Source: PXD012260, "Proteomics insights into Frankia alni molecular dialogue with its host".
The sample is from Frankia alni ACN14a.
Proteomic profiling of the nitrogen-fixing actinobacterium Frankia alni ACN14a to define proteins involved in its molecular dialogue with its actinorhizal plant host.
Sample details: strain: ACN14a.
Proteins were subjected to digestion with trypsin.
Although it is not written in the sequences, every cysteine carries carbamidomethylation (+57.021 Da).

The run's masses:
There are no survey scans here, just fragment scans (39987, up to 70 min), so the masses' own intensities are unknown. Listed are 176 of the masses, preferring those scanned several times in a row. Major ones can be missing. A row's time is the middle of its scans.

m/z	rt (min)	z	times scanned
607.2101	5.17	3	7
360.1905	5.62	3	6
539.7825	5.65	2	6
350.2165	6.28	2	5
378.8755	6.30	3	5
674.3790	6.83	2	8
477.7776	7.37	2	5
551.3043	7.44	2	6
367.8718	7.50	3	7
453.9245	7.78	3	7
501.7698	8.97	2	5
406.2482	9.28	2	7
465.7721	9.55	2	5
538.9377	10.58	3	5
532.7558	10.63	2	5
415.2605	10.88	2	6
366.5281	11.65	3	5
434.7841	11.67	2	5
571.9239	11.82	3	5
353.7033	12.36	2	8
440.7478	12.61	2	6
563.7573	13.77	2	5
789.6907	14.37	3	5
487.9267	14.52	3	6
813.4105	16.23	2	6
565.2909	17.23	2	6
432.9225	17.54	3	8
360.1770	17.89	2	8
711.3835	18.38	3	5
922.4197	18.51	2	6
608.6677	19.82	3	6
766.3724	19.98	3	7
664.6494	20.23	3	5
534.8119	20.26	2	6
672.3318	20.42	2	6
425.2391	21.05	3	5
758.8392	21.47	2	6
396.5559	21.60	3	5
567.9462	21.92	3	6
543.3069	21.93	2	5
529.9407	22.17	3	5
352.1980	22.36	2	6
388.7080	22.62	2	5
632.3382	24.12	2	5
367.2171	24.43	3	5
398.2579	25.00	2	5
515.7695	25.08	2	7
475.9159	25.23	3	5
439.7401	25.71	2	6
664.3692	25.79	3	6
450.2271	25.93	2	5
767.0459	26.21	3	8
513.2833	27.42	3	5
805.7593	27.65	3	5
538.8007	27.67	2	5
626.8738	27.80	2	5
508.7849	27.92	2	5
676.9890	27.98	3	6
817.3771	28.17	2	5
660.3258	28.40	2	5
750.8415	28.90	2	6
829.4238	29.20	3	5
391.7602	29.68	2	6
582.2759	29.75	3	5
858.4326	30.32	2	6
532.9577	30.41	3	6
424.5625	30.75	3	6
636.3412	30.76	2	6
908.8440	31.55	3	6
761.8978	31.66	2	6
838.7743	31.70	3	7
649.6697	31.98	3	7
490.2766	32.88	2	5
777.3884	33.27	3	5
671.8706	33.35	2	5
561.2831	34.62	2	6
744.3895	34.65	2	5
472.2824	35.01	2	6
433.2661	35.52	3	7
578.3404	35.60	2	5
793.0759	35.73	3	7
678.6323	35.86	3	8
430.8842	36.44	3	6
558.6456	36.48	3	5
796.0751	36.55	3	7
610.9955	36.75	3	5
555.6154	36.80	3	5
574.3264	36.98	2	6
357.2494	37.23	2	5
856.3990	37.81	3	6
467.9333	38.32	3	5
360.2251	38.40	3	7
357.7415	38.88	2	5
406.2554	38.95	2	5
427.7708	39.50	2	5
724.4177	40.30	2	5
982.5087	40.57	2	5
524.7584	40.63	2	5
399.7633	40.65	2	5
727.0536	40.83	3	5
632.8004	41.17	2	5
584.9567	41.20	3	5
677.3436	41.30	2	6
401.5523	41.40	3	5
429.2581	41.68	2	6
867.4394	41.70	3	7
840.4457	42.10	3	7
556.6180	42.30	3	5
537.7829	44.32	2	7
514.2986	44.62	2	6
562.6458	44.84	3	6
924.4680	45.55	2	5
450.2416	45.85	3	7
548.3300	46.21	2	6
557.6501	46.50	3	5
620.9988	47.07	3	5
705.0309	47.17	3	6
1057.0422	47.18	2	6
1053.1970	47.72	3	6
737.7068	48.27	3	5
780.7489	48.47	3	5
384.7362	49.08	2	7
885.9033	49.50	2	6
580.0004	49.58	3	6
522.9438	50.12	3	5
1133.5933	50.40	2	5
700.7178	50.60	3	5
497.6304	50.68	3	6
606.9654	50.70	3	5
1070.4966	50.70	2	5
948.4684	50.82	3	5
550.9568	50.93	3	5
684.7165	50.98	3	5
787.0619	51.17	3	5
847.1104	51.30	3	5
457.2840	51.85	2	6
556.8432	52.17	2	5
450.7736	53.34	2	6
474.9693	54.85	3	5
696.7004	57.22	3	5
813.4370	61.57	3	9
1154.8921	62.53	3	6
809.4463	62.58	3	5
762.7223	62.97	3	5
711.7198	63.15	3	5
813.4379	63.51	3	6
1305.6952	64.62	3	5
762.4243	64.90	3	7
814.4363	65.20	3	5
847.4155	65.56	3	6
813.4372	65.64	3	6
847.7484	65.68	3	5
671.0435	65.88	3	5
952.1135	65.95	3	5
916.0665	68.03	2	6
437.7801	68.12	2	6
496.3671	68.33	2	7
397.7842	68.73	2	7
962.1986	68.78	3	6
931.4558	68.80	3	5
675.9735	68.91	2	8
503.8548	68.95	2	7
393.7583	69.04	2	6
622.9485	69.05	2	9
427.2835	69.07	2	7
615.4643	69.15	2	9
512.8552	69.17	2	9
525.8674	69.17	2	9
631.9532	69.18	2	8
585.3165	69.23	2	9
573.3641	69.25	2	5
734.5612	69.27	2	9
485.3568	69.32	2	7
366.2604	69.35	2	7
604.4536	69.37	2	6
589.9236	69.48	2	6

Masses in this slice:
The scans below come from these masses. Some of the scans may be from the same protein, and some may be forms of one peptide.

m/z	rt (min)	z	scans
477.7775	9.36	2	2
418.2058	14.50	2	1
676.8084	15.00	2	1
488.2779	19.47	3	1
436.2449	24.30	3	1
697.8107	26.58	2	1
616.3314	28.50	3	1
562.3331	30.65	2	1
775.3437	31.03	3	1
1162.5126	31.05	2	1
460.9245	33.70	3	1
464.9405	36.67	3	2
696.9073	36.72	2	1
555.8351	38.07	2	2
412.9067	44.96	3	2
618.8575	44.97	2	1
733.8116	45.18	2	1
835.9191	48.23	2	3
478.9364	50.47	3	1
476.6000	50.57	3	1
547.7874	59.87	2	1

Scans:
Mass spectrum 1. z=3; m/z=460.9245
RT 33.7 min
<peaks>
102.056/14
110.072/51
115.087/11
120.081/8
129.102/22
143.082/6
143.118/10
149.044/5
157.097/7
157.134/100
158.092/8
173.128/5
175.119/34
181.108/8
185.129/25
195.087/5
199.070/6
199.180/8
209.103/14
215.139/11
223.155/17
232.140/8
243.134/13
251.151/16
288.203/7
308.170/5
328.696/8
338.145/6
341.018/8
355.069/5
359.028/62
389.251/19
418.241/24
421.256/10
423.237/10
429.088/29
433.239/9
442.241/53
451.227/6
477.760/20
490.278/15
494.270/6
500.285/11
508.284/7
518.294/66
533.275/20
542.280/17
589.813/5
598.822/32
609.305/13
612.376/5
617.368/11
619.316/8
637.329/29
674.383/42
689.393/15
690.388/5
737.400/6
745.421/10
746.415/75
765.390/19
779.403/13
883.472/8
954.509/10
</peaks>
Best hit: ALIEAHGGTISVGR [confident]
Source protein: histidine kinase (FRAAL5212, Q0RFA2)
Ions assigned: 157.134 is a2; 746.415 is y8; 442.241 is y9^2+; 110.072 is imm(H); 175.119 is y1; 598.822 is y12^2+; 185.129 is b2; 418.241 is y4; 129.102 is VG-28 internal; 477.760 is y10^2+; 533.275 is y11-18^2+; 542.280 is y11^2+; 689.393 is y7; 102.056 is imm(E); 209.103 is AH internal; 243.134 is IE internal; 215.139 is TI internal; 954.509 is y10; 433.239 is y9-18^2+; 883.472 is y9; 232.140 is y2; 158.092 is y1-17; 181.108 is AH-28 internal; 157.097 is VG internal; 451.227 is IEAH internal; 338.145 is EAH internal; 195.087 is HG internal; 589.813 is y12-18^2+

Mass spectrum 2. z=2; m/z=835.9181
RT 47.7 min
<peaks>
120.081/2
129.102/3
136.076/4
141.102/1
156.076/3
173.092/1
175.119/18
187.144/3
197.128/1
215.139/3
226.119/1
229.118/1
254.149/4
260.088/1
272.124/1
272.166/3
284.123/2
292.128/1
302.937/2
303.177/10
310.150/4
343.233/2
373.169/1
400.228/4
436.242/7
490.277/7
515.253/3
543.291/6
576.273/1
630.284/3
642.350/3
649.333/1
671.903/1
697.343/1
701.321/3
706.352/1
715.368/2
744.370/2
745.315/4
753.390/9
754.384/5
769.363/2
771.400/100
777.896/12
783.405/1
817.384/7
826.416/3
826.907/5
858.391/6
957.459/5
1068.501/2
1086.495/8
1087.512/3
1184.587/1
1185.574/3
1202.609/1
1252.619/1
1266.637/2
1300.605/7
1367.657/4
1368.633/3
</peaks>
Best hit: LTGVDVEVIDDDGAPR [confident]
Source protein: ATP-dependent RNA helicase (FRAAL6573, Q0RBI9)
Ions assigned: 175.119 is y1; 1086.495 is y10; 1300.605 is y12; 858.391 is y8; 826.907 is prec-18^2+; 957.459 is y9; 400.228 is y4; 254.149 is b3-18; 745.315 is y7; 515.253 is y5; 1185.574 is y11; 215.139 is b2; 272.166 is b3; 187.144 is a2; 630.284 is y6; 1068.501 is y10-18; 272.124 is GVD internal; 197.128 is b2-18; 373.169 is TGVD internal; 226.119 is GAP internal

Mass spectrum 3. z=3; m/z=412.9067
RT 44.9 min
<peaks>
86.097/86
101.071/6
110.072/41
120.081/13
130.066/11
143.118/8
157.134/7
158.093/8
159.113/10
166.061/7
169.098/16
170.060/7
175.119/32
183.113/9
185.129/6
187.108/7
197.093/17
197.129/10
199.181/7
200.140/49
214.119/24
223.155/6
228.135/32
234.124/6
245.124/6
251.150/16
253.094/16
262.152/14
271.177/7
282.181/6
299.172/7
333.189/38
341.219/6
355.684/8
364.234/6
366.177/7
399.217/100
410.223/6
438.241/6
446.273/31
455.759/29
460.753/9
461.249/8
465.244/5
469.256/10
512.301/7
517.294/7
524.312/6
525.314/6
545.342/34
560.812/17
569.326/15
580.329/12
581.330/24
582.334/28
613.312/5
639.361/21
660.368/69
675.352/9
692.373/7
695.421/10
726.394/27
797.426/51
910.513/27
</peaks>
Best hit: VNILHDVLASR [confident]
Source protein: DUF4234 domain-containing protein (FRAAL4469, Q0RHB9)
Ions assigned: 399.217 is y7^2+; 86.097 is imm(L/I); 660.368 is y6; 797.426 is y7; 200.140 is NI-28 internal; 110.072 is imm(H); 333.189 is y3; 545.342 is y5; 228.135 is NI internal; 175.119 is y1; 446.273 is y4; 455.759 is y8^2+; 910.513 is y8; 214.119 is b2; 560.812 is y10-17^2+; 197.093 is b2-17; 253.094 is HD internal; 251.150 is LH internal; 569.326 is y10^2+; 262.152 is y2; 675.352 is b6-17; 158.093 is y1-17; 157.134 is LA-28 internal; 512.301 is y9^2+; 692.373 is b6; 366.177 is LHD internal; 245.124 is y2-17; 223.155 is LH-28 internal; 185.129 is LA internal; 364.234 is ILH internal; 341.219 is NIL internal; 465.244 is LHDV internal

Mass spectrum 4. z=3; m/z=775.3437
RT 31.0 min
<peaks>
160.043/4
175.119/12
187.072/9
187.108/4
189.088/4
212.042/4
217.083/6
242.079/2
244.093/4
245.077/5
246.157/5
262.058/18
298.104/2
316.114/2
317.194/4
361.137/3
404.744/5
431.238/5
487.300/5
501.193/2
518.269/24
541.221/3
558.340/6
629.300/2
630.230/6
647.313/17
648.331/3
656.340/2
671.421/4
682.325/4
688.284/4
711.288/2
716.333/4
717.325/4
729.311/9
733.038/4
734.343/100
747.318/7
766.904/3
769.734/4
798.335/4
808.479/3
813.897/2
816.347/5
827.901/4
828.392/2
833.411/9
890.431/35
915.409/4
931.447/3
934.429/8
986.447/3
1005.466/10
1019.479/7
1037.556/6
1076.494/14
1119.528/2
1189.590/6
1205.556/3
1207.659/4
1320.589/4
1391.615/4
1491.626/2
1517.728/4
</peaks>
Best hit: GSDTGTEVSVADEGEGVSESNAAR [confident]
Source protein: histidine kinase (FRAAL5212, Q0RFA2)
Ions assigned: 734.343 is y7; 890.431 is y9; 518.269 is y5; 647.313 is y6; 1076.494 is y11; 175.119 is y1; 833.411 is y8; 729.311 is b8-18; 187.072 is AD internal; 1019.479 is y10; 747.318 is b8; 217.083 is DT internal; 630.230 is b7-18; 816.347 is b9-18; 431.238 is y4; 245.077 is DE internal; 246.157 is y2; 189.088 is DT-28 internal; 317.194 is y3; 1391.615 is y14; 187.108 is VS internal; 915.409 is b10-18; 716.333 is y7-18; 244.093 is GEG internal; 717.325 is y7-17; 1205.556 is y12; 361.137 is b4; 986.447 is b11-18; 629.300 is y6-18; 501.193 is b6-18; 298.104 is ADE-18 internal; 242.079 is b3-18; 1491.626 is b16; 316.114 is ADE internal

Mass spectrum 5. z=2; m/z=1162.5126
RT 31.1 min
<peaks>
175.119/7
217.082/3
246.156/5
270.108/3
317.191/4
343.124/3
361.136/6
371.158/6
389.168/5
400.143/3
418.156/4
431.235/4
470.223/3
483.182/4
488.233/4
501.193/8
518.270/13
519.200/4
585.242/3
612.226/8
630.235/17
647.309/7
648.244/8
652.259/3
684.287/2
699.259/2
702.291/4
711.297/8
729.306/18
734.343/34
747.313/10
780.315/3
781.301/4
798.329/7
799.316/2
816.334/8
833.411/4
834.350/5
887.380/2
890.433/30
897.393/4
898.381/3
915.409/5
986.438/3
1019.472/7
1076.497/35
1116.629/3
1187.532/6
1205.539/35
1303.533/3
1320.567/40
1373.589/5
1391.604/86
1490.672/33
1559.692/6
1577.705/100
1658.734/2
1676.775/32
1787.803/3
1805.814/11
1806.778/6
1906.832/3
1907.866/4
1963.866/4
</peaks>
The same neutral mass as scan 4, in a different charge state and at about the same time. Shared peaks include scan 4's y6, y7, y8, y9, y10, y11, y12 and y14.
Best hit: GSDTGTEVSVADEGEGVSESNAAR [confident]
Source protein: histidine kinase (FRAAL5212, Q0RFA2)
Ions assigned: 1577.705 is y16; 1391.604 is y14; 1320.567 is y13; 1076.497 is y11; 1205.539 is y12; 734.343 is y7; 1490.672 is y15; 1676.775 is y17; 890.433 is y9; 729.306 is b8-18; 630.235 is b7-18; 518.270 is y5; 1805.814 is y18; 747.313 is b8; 648.244 is b7; 816.334 is b9-18; 501.193 is b6-18; 1019.472 is y10; 175.119 is y1; 647.309 is y6; 1187.532 is y12-18; 1559.692 is y16-18; 361.136 is b4; 246.156 is y2; 915.409 is b10-18; 834.350 is b9; 389.168 is TGTE internal; 1373.589 is y14-18; 317.191 is y3; 519.200 is b6; 833.411 is y8; 431.235 is y4; 418.156 is b5; 1963.866 is y20; 343.124 is b4-18; 1303.533 is y13-17; 1787.803 is y18-18; 986.438 is b11-18; 217.082 is DT internal; 400.143 is b5-18

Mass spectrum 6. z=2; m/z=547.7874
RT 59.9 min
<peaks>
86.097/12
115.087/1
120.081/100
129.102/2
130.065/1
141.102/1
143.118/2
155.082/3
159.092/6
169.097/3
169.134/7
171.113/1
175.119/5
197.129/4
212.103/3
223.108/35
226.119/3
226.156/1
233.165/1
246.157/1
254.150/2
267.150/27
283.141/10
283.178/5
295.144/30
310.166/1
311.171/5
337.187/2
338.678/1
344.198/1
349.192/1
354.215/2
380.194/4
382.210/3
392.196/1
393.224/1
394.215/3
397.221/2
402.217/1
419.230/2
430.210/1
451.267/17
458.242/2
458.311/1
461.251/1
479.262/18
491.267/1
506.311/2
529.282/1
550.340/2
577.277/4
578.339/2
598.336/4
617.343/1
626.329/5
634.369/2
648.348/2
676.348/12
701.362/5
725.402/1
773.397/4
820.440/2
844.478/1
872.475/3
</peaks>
Best hit: FFVPAGGPVFG [confident]
Source protein: histidine kinase (FRAAL5212, Q0RFA2)
Ions assigned: 120.081 is imm(F); 223.108 is y2; 295.144 is b2; 267.150 is a2; 479.262 is PAGGPV internal; 676.348 is b7; 283.141 is PAGG internal; 169.134 is VP-28 internal; 701.362 is y8; 311.171 is GGPV internal; 197.129 is VP internal; 380.194 is PAGGP internal; 773.397 is b8; 872.475 is b9; 226.119 is PAG internal; 394.215 is b3; 169.097 is PA internal; 155.082 is GP internal; 212.103 is GGP internal; 648.348 is a7; 254.150 is GPV internal; 419.230 is y4; 491.267 is b4; 344.198 is FVP internal; 141.102 is PA-28 internal; 844.478 is a9

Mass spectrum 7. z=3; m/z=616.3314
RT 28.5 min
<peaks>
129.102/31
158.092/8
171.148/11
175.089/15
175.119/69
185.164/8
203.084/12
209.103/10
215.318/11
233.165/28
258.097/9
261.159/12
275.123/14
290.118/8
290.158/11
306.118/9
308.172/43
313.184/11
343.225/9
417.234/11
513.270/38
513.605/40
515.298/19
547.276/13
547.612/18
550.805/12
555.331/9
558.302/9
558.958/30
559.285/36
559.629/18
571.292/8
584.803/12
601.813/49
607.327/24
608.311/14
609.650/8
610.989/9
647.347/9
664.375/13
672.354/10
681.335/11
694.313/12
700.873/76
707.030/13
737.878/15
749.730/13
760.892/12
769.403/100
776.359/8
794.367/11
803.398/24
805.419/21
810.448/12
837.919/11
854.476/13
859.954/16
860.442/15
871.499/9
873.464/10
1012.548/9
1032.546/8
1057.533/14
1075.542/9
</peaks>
Best hit: KLMLNTVNTDADRVTR [probable]
Source protein: histidine kinase (FRAAL5212, Q0RFA2)
Ions assigned: 175.119 is y1; 803.398 is y14^2+; 859.954 is y15^2+; 737.878 is y13^2+; 681.335 is y12^2+; 158.092 is y1-17

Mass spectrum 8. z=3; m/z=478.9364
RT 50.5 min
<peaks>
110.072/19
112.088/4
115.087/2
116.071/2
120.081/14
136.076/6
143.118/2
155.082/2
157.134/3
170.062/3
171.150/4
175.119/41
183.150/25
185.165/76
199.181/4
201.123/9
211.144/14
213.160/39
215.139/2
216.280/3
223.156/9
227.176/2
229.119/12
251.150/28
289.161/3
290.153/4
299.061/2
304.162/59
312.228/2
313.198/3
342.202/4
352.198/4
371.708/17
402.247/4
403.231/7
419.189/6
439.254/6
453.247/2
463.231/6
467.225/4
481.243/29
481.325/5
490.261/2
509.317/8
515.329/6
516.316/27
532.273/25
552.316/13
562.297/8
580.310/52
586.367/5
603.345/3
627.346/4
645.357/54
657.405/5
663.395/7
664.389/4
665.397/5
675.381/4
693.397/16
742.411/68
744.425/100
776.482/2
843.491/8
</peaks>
Best hit: HLTEVLPLLDER [confident]
Source protein: histidine kinase (FRAAL5212, Q0RFA2)
Ions assigned: 185.165 is VL-28 internal; 742.411 is y6; 304.162 is y2; 645.357 is y5; 580.310 is b5; 175.119 is y1; 213.160 is VL internal; 481.243 is b4; 251.150 is b2; 183.150 is LP-28 internal; 532.273 is y4; 110.072 is imm(H); 371.708 is y6^2+; 693.397 is b6; 211.144 is LP internal; 552.316 is a5; 229.119 is EV internal; 201.123 is EV-28 internal; 223.156 is a2; 562.297 is b5-18; 419.189 is y3; 463.231 is b4-18; 439.254 is EVLP internal; 665.397 is a6; 627.346 is y5-18; 352.198 is b3; 342.202 is EVL internal; 675.381 is b6-18; 199.181 is LL-28 internal; 112.088 is imm(R-17); 215.139 is LT internal; 453.247 is a4; 227.176 is LL internal
Further peaks fit a co-eluting peptide: RVGPVPGLAAILNR (3+), giving 289.161 is y2; 313.198 is b3; 402.247 is y3; 509.317 is b5; 515.329 is y4; 586.367 is y5; 657.405 is y6; 663.395 is b7; 776.482 is b8

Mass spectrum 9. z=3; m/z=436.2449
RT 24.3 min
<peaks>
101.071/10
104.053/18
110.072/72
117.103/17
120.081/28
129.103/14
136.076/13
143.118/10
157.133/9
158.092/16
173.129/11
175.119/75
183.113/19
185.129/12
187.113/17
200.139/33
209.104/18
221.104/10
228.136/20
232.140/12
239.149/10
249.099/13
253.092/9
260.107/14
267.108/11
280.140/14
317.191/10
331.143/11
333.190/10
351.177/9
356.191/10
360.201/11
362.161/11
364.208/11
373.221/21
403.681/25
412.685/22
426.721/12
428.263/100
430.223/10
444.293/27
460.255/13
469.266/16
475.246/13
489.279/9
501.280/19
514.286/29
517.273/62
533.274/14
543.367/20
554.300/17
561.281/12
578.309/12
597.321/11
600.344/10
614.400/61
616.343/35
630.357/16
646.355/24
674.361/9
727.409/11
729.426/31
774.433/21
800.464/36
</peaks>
Best hit: LNAAHALVGSPTR [confident]
Source protein: DUF4234 domain-containing protein (FRAAL4469, Q0RHB9)
Ions assigned: 175.119 is y1; 110.072 is imm(H); 517.273 is y5; 800.464 is y8; 616.343 is y6; 200.139 is a2; 729.426 is y7; 373.221 is y3; 228.136 is b2; 187.113 is y3^2+; 158.092 is y1-17; 469.266 is y9^2+; 280.140 is AAH internal; 460.255 is y4; 578.309 is b6; 561.281 is b6-17; 597.321 is y12^2+; 356.191 is y3-17; 351.177 is AAHA internal; 674.361 is b7-17

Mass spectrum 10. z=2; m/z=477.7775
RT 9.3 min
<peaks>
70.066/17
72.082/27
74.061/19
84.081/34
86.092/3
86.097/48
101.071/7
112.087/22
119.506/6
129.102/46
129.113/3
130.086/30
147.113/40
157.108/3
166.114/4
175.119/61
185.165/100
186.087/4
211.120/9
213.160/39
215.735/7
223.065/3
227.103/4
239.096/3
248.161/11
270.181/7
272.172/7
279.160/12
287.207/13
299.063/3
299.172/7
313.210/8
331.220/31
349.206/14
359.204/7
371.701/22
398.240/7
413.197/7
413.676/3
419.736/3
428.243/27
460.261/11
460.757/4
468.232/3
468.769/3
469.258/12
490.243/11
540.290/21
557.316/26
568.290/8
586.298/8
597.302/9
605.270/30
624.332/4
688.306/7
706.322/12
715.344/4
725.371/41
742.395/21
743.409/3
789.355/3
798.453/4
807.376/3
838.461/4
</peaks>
Best hit: VIGQPERR [confident]
Source protein: histidine kinase (FRAAL5212, Q0RFA2)
Ions assigned: 185.165 is a2; 175.119 is y1; 86.097 is imm(L/I); 725.371 is y6-17; 213.160 is b2; 331.220 is y2; 428.243 is y7^2+; 72.082 is imm(V); 557.316 is y4; 112.087 is imm(R-17); 371.701 is y6^2+; 742.395 is y6; 540.290 is y4-17; 70.066 is imm(P); 279.160 is y4^2+; 469.258 is prec-17^2+; 460.261 is y3; 313.210 is y2-18; 398.240 is b4; 299.172 is IGQ internal; 270.181 is b3; 101.071 is imm(Q); 624.332 is b6; 186.087 is GQ internal; 227.103 is PE internal; 838.461 is y7-17; 157.108 is y1-18; 468.769 is prec-18^2+; 129.113 is imm(R)

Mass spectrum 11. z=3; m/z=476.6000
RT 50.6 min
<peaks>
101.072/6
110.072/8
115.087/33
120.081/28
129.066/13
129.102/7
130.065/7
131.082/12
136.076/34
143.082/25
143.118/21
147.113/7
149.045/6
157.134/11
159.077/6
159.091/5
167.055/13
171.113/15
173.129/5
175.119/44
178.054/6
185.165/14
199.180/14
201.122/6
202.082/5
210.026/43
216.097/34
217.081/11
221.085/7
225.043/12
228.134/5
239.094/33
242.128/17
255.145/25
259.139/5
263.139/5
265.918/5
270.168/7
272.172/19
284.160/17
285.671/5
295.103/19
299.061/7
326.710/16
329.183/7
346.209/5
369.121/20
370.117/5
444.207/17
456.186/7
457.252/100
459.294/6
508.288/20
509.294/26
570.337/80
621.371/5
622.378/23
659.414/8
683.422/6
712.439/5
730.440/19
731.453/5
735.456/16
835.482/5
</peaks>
Best hit: INSELSTILGQPR [confident]
Source protein: DUF4234 domain-containing protein (FRAAL4469, Q0RHB9)
Ions assigned: 457.252 is y4; 570.337 is y5; 175.119 is y1; 255.145 is y2-17; 272.172 is y2; 444.207 is b4; 683.422 is y6; 101.072 is imm(Q); 228.134 is b2; 285.671 is y5^2+

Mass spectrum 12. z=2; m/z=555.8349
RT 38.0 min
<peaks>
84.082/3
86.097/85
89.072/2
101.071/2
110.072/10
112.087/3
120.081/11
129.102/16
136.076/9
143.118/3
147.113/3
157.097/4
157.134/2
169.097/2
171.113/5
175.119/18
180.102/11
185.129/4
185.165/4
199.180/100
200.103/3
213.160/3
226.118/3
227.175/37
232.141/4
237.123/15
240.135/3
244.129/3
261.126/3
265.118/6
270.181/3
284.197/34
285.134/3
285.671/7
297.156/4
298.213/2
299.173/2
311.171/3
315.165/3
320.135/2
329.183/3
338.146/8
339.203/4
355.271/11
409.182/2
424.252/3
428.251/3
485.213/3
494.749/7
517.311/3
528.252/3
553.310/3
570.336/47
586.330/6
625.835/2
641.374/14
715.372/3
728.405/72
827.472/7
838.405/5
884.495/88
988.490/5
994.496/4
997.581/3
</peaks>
Best hit: LIGVSAPAAVGR [confident]
Source protein: histidine kinase (FRAAL5212, Q0RFA2)
Ions assigned: 199.180 is a2; 884.495 is y10; 86.097 is imm(L/I); 728.405 is y8; 570.336 is y6; 227.175 is b2; 284.197 is b3; 175.119 is y1; 129.102 is GV-28 internal; 641.374 is y7; 827.472 is y9; 285.671 is y6^2+; 171.113 is IG internal; 232.141 is y2; 157.097 is GV internal; 339.203 is PAAV internal; 270.181 is IGV internal; 244.129 is GVS internal; 553.310 is y6-17; 143.118 is IG-28 internal; 226.118 is GVS-18 internal; 240.135 is APA internal; 315.165 is GVSA internal; 112.087 is imm(R-17); 311.171 is APAA internal; 997.581 is y11; 299.173 is AAVG internal; 169.097 is AP internal

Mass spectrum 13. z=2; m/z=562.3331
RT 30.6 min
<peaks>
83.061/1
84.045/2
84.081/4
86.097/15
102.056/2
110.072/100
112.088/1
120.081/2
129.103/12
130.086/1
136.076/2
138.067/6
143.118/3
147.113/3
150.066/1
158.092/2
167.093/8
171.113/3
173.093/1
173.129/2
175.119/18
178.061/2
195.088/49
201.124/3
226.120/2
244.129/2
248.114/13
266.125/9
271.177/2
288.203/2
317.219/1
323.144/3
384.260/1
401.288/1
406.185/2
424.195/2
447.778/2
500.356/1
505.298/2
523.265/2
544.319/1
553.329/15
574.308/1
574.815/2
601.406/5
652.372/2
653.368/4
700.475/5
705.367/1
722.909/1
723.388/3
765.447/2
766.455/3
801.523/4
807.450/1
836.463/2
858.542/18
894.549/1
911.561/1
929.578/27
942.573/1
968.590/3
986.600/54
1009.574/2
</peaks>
Best hit: HGAGTVTVLLR [confident]
Source protein: histidine kinase (FRAAL5212, Q0RFA2)
Ions assigned: 110.072 is imm(H); 986.600 is y10; 195.088 is b2; 929.578 is y9; 858.542 is y8; 175.119 is y1; 553.329 is prec-18^2+; 86.097 is imm(L/I); 248.114 is b3-18; 266.125 is b3; 167.093 is a2; 601.406 is y5; 700.475 is y6; 801.523 is y7; 201.124 is TV internal; 968.590 is y10-18; 323.144 is b4; 288.203 is y2; 271.177 is y2-17; 836.463 is b9; 424.195 is b5; 173.129 is TV-28 internal; 158.092 is y1-17; 406.185 is b5-18; 523.265 is b6; 401.288 is y3; 705.367 is b8-18; 500.356 is y4; 384.260 is y3-17; 112.088 is imm(R-17); 911.561 is y9-18

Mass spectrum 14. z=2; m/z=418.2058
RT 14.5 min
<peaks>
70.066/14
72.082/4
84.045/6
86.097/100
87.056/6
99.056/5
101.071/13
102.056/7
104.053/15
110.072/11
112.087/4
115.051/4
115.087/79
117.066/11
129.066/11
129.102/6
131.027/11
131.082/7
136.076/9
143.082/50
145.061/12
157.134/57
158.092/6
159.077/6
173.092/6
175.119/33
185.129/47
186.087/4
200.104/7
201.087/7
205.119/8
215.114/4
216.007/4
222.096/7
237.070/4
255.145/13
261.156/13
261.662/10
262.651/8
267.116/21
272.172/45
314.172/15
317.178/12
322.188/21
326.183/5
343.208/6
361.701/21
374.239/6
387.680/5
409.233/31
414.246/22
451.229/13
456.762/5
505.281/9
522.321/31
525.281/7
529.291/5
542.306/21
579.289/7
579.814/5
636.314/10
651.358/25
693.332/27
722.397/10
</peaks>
Best hit: AAGGGAEFR [confident]
Source protein: histidine kinase (FRAAL5212, Q0RFA2)
Ions assigned: 115.087 is a2; 143.082 is b2; 175.119 is y1; 693.332 is y7; 322.188 is y2; 451.229 is y3; 636.314 is y6; 200.104 is b3; 102.056 is imm(E); 579.289 is y5; 84.045 is imm(E-18); 158.092 is y1-17; 112.087 is imm(R-17); 186.087 is AGG internal
Further peaks fit a co-eluting peptide: LAEIHPR (2+), giving 185.129 is b2; 272.172 is y2; 314.172 is b3; 409.233 is y3; 651.358 is y5; 722.397 is y6

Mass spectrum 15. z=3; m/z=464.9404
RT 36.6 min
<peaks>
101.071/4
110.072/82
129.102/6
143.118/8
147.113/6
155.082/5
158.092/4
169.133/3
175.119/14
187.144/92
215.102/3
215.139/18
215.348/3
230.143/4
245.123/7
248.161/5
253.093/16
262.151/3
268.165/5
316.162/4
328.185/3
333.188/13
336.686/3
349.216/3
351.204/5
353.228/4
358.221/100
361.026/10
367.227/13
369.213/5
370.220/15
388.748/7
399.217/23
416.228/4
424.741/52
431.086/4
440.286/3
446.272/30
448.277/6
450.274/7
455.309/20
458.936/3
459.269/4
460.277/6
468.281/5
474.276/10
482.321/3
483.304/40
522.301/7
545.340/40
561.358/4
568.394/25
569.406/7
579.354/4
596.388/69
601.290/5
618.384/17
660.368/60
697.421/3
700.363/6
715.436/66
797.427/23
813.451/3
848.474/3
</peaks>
Compared with scan 3, the neutral mass is about 156.10 Da heavier. Shared peaks include that scan's y1, y2, y3, y4, y5, y6, y7 and y7^2+. Shifted by that mass: that scan's b2 to 370.220 (b3 here), b6 to 848.474 (b7 here).
Best hit: RVNILHDVLASR [confident]
Source protein: DUF4234 domain-containing protein (FRAAL4469, Q0RHB9)
Ions assigned: 358.221 is b6-18^2+; 110.072 is imm(H); 596.388 is b5; 715.436 is b6-18; 660.368 is y6; 424.741 is b7^2+; 545.340 is y5; 483.304 is b4; 446.272 is y4; 568.394 is a5; 399.217 is y7^2+; 797.427 is y7; 455.309 is a4; 253.093 is HD internal; 370.220 is b3; 175.119 is y1; 333.188 is y3; 367.227 is b6^2+; 474.276 is b8^2+; 522.301 is b9-17^2+; 245.123 is y2-17; 158.092 is y1-17; 459.269 is prec-17^3+; 316.162 is y3-17; 416.228 is b7-17^2+; 458.936 is prec-18^3+; 215.102 is DV internal; 440.286 is VNIL internal; 848.474 is b7; 328.185 is DVL internal; 262.151 is y2
Further peaks fit a co-eluting peptide: TLPGLTVTK (2+), giving 147.113 is y1; 215.139 is b2; 248.161 is y2; 369.213 is b4; 448.277 is y4; 561.358 is y5; 618.384 is y6

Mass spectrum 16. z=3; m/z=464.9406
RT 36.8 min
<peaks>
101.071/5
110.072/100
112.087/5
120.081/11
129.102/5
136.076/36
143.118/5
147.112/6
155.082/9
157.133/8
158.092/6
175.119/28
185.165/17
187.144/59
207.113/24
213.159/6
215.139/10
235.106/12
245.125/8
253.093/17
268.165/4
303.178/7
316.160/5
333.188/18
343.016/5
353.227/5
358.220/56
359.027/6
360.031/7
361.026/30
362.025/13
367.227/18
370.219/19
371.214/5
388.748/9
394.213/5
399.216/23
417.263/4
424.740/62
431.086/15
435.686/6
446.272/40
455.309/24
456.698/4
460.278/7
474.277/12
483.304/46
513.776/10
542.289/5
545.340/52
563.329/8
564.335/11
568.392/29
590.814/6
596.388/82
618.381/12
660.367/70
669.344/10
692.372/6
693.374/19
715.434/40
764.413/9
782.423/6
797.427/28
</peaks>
The same precursor as scan 15 and at about the same time. Shared peaks include that scan's b8^2+, y1, y3, y4, y5, y6, y7 and y7^2+.
Best hit: RVNILHDVLASR [confident]
Source protein: DUF4234 domain-containing protein (FRAAL4469, Q0RHB9)
Ions assigned: 110.072 is imm(H); 596.388 is b5; 660.367 is y6; 424.740 is b7^2+; 358.220 is b6-18^2+; 545.340 is y5; 483.304 is b4; 446.272 is y4; 715.434 is b6-18; 568.392 is a5; 797.427 is y7; 175.119 is y1; 455.309 is a4; 399.216 is y7^2+; 370.219 is b3; 333.188 is y3; 367.227 is b6^2+; 185.165 is VL-28 internal; 253.093 is HD internal; 474.277 is b8^2+; 120.081 is b2-17^2+; 245.125 is y2-17; 158.092 is y1-17; 213.159 is VL internal; 316.160 is y3-17; 112.087 is imm(R-17)

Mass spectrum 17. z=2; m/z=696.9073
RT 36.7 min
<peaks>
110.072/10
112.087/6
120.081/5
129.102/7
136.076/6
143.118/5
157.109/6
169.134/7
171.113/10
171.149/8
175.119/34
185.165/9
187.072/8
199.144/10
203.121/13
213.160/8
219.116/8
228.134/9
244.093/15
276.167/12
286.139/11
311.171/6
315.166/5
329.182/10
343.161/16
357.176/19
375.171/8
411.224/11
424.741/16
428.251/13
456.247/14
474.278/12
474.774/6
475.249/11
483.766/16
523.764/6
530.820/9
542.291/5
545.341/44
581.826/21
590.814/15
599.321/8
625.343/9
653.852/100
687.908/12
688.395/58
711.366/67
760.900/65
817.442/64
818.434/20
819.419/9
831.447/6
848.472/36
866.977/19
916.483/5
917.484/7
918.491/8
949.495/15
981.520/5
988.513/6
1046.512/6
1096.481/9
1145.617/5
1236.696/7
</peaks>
Same neutral mass as scan 16, at another charge and at about the same time. Shared peaks include that scan's b7^2+, b8^2+, y1 and y5.
Best hit: RVNILHDVLASR [probable]
Source protein: DUF4234 domain-containing protein (FRAAL4469, Q0RHB9)
Ions assigned: 688.395 is prec-17^2+; 545.341 is y5; 848.472 is b7; 175.119 is y1; 424.741 is b7^2+; 474.278 is b8^2+; 687.908 is prec-18^2+; 110.072 is imm(H); 530.820 is b9^2+; 1236.696 is y11; 112.087 is imm(R-17); 157.109 is y1-18; 831.447 is b7-17

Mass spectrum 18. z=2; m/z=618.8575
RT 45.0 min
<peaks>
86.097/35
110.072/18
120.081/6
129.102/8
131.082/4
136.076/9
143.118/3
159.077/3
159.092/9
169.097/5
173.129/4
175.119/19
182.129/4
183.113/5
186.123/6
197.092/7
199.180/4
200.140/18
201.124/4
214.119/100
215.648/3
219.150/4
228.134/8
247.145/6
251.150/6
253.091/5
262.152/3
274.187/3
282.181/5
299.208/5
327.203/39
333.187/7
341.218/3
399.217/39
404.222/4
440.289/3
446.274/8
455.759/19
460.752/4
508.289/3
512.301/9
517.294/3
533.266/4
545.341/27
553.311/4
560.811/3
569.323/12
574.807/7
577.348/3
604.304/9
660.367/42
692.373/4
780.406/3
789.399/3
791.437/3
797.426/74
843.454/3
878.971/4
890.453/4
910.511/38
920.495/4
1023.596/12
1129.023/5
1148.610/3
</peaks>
Same neutral mass as scan 3, in a different charge state and at about the same time. The peaks in common include scan 3's y5, y6, y7, y7^2+, y8, y8^2+, y9^2+ and y10^2+.
Best hit: VNILHDVLASR [confident]
Source protein: DUF4234 domain-containing protein (FRAAL4469, Q0RHB9)
Ions assigned: 214.119 is b2; 797.426 is y7; 660.367 is y6; 327.203 is b3; 399.217 is y7^2+; 910.511 is y8; 86.097 is imm(L/I); 545.341 is y5; 175.119 is y1; 455.759 is y8^2+; 110.072 is imm(H); 200.140 is NI-28 internal; 1023.596 is y9; 569.323 is y10^2+; 512.301 is y9^2+; 446.274 is y4; 228.134 is NI internal; 333.187 is y3; 197.092 is b2-17; 186.123 is a2; 251.150 is LH internal; 299.208 is a3; 253.091 is HD internal; 131.082 is AS-28 internal; 692.373 is b6; 780.406 is y7-17; 577.348 is b5; 159.077 is AS internal; 440.289 is b4; 341.218 is NIL internal; 791.437 is b7; 560.811 is y10-17^2+; 262.152 is y2

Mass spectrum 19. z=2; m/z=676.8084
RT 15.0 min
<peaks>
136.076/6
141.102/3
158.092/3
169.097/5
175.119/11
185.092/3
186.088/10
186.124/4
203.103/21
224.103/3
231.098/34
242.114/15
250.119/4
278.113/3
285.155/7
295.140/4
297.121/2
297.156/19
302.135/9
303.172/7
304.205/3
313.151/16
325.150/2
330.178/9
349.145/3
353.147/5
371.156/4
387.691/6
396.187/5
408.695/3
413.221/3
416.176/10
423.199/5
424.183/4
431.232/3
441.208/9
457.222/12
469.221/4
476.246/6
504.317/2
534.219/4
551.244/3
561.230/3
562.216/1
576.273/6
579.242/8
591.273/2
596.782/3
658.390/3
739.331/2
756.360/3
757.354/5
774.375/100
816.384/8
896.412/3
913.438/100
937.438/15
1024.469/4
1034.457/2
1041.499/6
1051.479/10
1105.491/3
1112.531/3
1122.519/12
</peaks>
Best hit: TEANYPTGSEQR [confident]
Source protein: DUF4234 domain-containing protein (FRAAL4469, Q0RHB9)
Ions assigned: 774.375 is y7; 231.098 is b2; 203.103 is a2; 937.438 is y8; 1122.519 is y10; 175.119 is y1; 416.176 is b4; 1051.479 is y9; 186.088 is AN internal; 302.135 is b3; 579.242 is b5; 387.691 is y7^2+; 576.273 is y5; 136.076 is imm(Y); 757.354 is y7-17; 469.221 is y8^2+; 250.119 is NY-28 internal; 756.360 is y7-18; 551.244 is a5; 1105.491 is y10-17; 158.092 is y1-17; 561.230 is b5-18; 278.113 is NY internal; 1034.457 is y9-17; 562.216 is b5-17
Further peaks fit a co-eluting peptide: SGPAQPPQDATER (2+), giving 242.114 is b3; 313.151 is b4; 441.208 is b5; 476.246 is y4; 591.273 is y5; 816.384 is y7; 913.438 is y8; 1041.499 is y9; 1112.531 is y10

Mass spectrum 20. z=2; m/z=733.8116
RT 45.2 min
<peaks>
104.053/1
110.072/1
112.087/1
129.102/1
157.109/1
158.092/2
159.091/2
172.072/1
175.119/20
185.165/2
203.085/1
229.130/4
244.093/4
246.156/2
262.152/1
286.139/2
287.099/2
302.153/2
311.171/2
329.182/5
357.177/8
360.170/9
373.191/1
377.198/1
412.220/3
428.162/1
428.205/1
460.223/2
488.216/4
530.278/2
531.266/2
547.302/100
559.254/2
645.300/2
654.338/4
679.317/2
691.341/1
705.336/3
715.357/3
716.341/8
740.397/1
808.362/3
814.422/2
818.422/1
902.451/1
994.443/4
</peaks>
Best hit: GNDWWECSAVSR [confident]
Source protein: histidine kinase (FRAAL5212, Q0RFA2)
Ions assigned: 175.119 is y1; 994.443 is y8; 808.362 is y7; 158.092 is y1-17; 159.091 is imm(W); 679.317 is y6; 287.099 is b3; 157.109 is y1-18; 112.087 is imm(R-17); 262.152 is y2; 172.072 is b2

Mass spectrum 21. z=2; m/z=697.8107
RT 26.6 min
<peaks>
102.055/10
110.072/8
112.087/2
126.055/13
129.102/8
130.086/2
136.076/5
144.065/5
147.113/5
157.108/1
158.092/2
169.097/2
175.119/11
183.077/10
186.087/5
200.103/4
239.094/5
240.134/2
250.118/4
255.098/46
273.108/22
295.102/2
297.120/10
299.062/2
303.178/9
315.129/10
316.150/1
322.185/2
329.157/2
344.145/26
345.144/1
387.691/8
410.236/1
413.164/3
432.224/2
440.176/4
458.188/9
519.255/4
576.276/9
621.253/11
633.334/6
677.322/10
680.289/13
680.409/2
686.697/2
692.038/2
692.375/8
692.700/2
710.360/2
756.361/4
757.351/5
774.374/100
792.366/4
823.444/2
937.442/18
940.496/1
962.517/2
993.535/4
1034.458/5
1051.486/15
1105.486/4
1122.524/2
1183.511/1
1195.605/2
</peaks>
Relative to scan 19, this peptide measures about 42.00 Da heavier. Recurring here: that scan's y1, y5, y7, y7^2+, y8, y9 and y10. Shifted by that mass: scan 19's b2 to 273.108, b3 to 344.145, b4 to 458.188, b5 to 621.253.
Best hit: (ac)-TEANYPTGSEQR [confident]
Source protein: DUF4234 domain-containing protein (FRAAL4469, Q0RHB9)
Ions assigned: 774.374 is y7; 255.098 is b2-18; 344.145 is b3; 273.108 is b2; 937.442 is y8; 1051.486 is y9; 621.253 is b5; 175.119 is y1; 315.129 is EAN internal; 677.322 is y6; 297.120 is EAN-18 internal; 102.055 is imm(E); 458.188 is b4; 303.178 is y2; 576.276 is y5; 387.691 is y7^2+; 144.065 is b1; 136.076 is imm(Y); 757.351 is y7-17; 186.087 is AN internal; 1034.458 is y9-17; 756.361 is y7-18; 1105.486 is y10-17; 519.255 is y4; 440.176 is b4-18; 1122.524 is y10; 158.092 is y1-17; 432.224 is y3; 112.087 is imm(R-17); 345.144 is SEQ internal; 157.108 is y1-18; 316.150 is a3

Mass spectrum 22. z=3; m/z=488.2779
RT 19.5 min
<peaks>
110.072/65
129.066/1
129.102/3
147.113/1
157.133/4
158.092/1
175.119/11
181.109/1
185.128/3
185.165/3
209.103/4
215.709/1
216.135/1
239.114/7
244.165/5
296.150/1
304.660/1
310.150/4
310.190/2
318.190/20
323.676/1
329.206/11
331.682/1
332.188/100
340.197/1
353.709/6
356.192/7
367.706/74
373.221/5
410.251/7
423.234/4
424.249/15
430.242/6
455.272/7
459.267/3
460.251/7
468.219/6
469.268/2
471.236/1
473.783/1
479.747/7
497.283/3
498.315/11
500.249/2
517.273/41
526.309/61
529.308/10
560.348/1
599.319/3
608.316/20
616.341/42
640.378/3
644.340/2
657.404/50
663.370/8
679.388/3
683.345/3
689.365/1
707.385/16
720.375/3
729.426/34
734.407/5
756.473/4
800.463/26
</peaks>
Compared with scan 9, the neutral mass is about 156.10 Da heavier. Recurring here: that scan's y1, y3, y4, y5, y6, y7, y8 and y9^2+. Moved by the same mass: scan 9's b6 to 734.407 (b7 here).
Best hit: RLNAAHALVGSPTR [confident]
Source protein: DUF4234 domain-containing protein (FRAAL4469, Q0RHB9)
Ions assigned: 332.188 is b6^2+; 367.706 is b7^2+; 110.072 is imm(H); 526.309 is b5; 616.341 is y6; 517.273 is y5; 729.426 is y7; 800.463 is y8; 424.249 is b8^2+; 175.119 is y1; 498.315 is a5; 663.370 is b6; 356.192 is y3-17; 455.272 is b4; 460.251 is y4; 734.407 is b7; 373.221 is y3; 157.133 is AL-28 internal; 209.103 is AH internal; 185.128 is AL internal; 599.319 is y6-17; 469.268 is y9^2+; 500.249 is y5-17; 323.676 is b6-17^2+; 473.783 is b9^2+; 181.109 is AH-28 internal; 158.092 is y1-17
Further peaks fit a co-eluting peptide: THAIGQVVPGRVTK (3+), giving 147.113 is y1; 239.114 is b2; 310.150 is b3; 423.234 is b4; 560.348 is y5; 608.316 is b6; 657.404 is y6; 707.385 is b7; 756.473 is y7

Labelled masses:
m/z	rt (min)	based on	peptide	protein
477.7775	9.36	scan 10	VIGQPERR	histidine kinase (Q0RFA2)
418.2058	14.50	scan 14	AAGGGAEFR	histidine kinase (Q0RFA2)
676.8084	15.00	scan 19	TEANYPTGSEQR	DUF4234 domain-containing protein (Q0RHB9)
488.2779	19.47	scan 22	RLNAAHALVGSPTR	DUF4234 domain-containing protein (Q0RHB9)
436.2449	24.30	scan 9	LNAAHALVGSPTR	DUF4234 domain-containing protein (Q0RHB9)
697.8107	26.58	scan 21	(ac)-TEANYPTGSEQR	DUF4234 domain-containing protein (Q0RHB9)
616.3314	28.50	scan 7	KLMLNTVNTDADRVTR	histidine kinase (Q0RFA2)
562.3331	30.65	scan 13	HGAGTVTVLLR	histidine kinase (Q0RFA2)
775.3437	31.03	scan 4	GSDTGTEVSVADEGEGVSESNAAR	histidine kinase (Q0RFA2)
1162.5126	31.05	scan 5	GSDTGTEVSVADEGEGVSESNAAR	histidine kinase (Q0RFA2)
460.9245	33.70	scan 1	ALIEAHGGTISVGR	histidine kinase (Q0RFA2)
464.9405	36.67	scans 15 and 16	RVNILHDVLASR	DUF4234 domain-containing protein (Q0RHB9)
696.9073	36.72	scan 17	RVNILHDVLASR	DUF4234 domain-containing protein (Q0RHB9)
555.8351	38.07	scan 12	LIGVSAPAAVGR	histidine kinase (Q0RFA2)
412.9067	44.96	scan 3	VNILHDVLASR	DUF4234 domain-containing protein (Q0RHB9)
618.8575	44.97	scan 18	VNILHDVLASR	DUF4234 domain-containing protein (Q0RHB9)
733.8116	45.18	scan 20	GNDWWECSAVSR	histidine kinase (Q0RFA2)
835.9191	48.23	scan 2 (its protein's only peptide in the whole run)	LTGVDVEVIDDDGAPR	ATP-dependent RNA helicase (Q0RBI9) (rests on one peptide)
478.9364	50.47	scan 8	HLTEVLPLLDER	histidine kinase (Q0RFA2)
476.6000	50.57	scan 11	INSELSTILGQPR	DUF4234 domain-containing protein (Q0RHB9)
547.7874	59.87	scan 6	FFVPAGGPVFG	histidine kinase (Q0RFA2)

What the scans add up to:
- Scans 1, 4, 5, 6, 7, 8, 10, 12, 13, 14 and 20: 10 peptides of histidine kinase (FRAAL5212, Q0RFA2). These scans cover residues 66-101, 106-113, 196-211, 290-324 and 348-381 of its 381 residues.
- Scans 3, 9, 11, 15, 16, 17, 18, 19, 21 and 22: 6 peptides of DUF4234 domain-containing protein (FRAAL4469, Q0RHB9). These scans cover residues 2-13, 79-91, 116-129 and 153-164 of its 170 residues.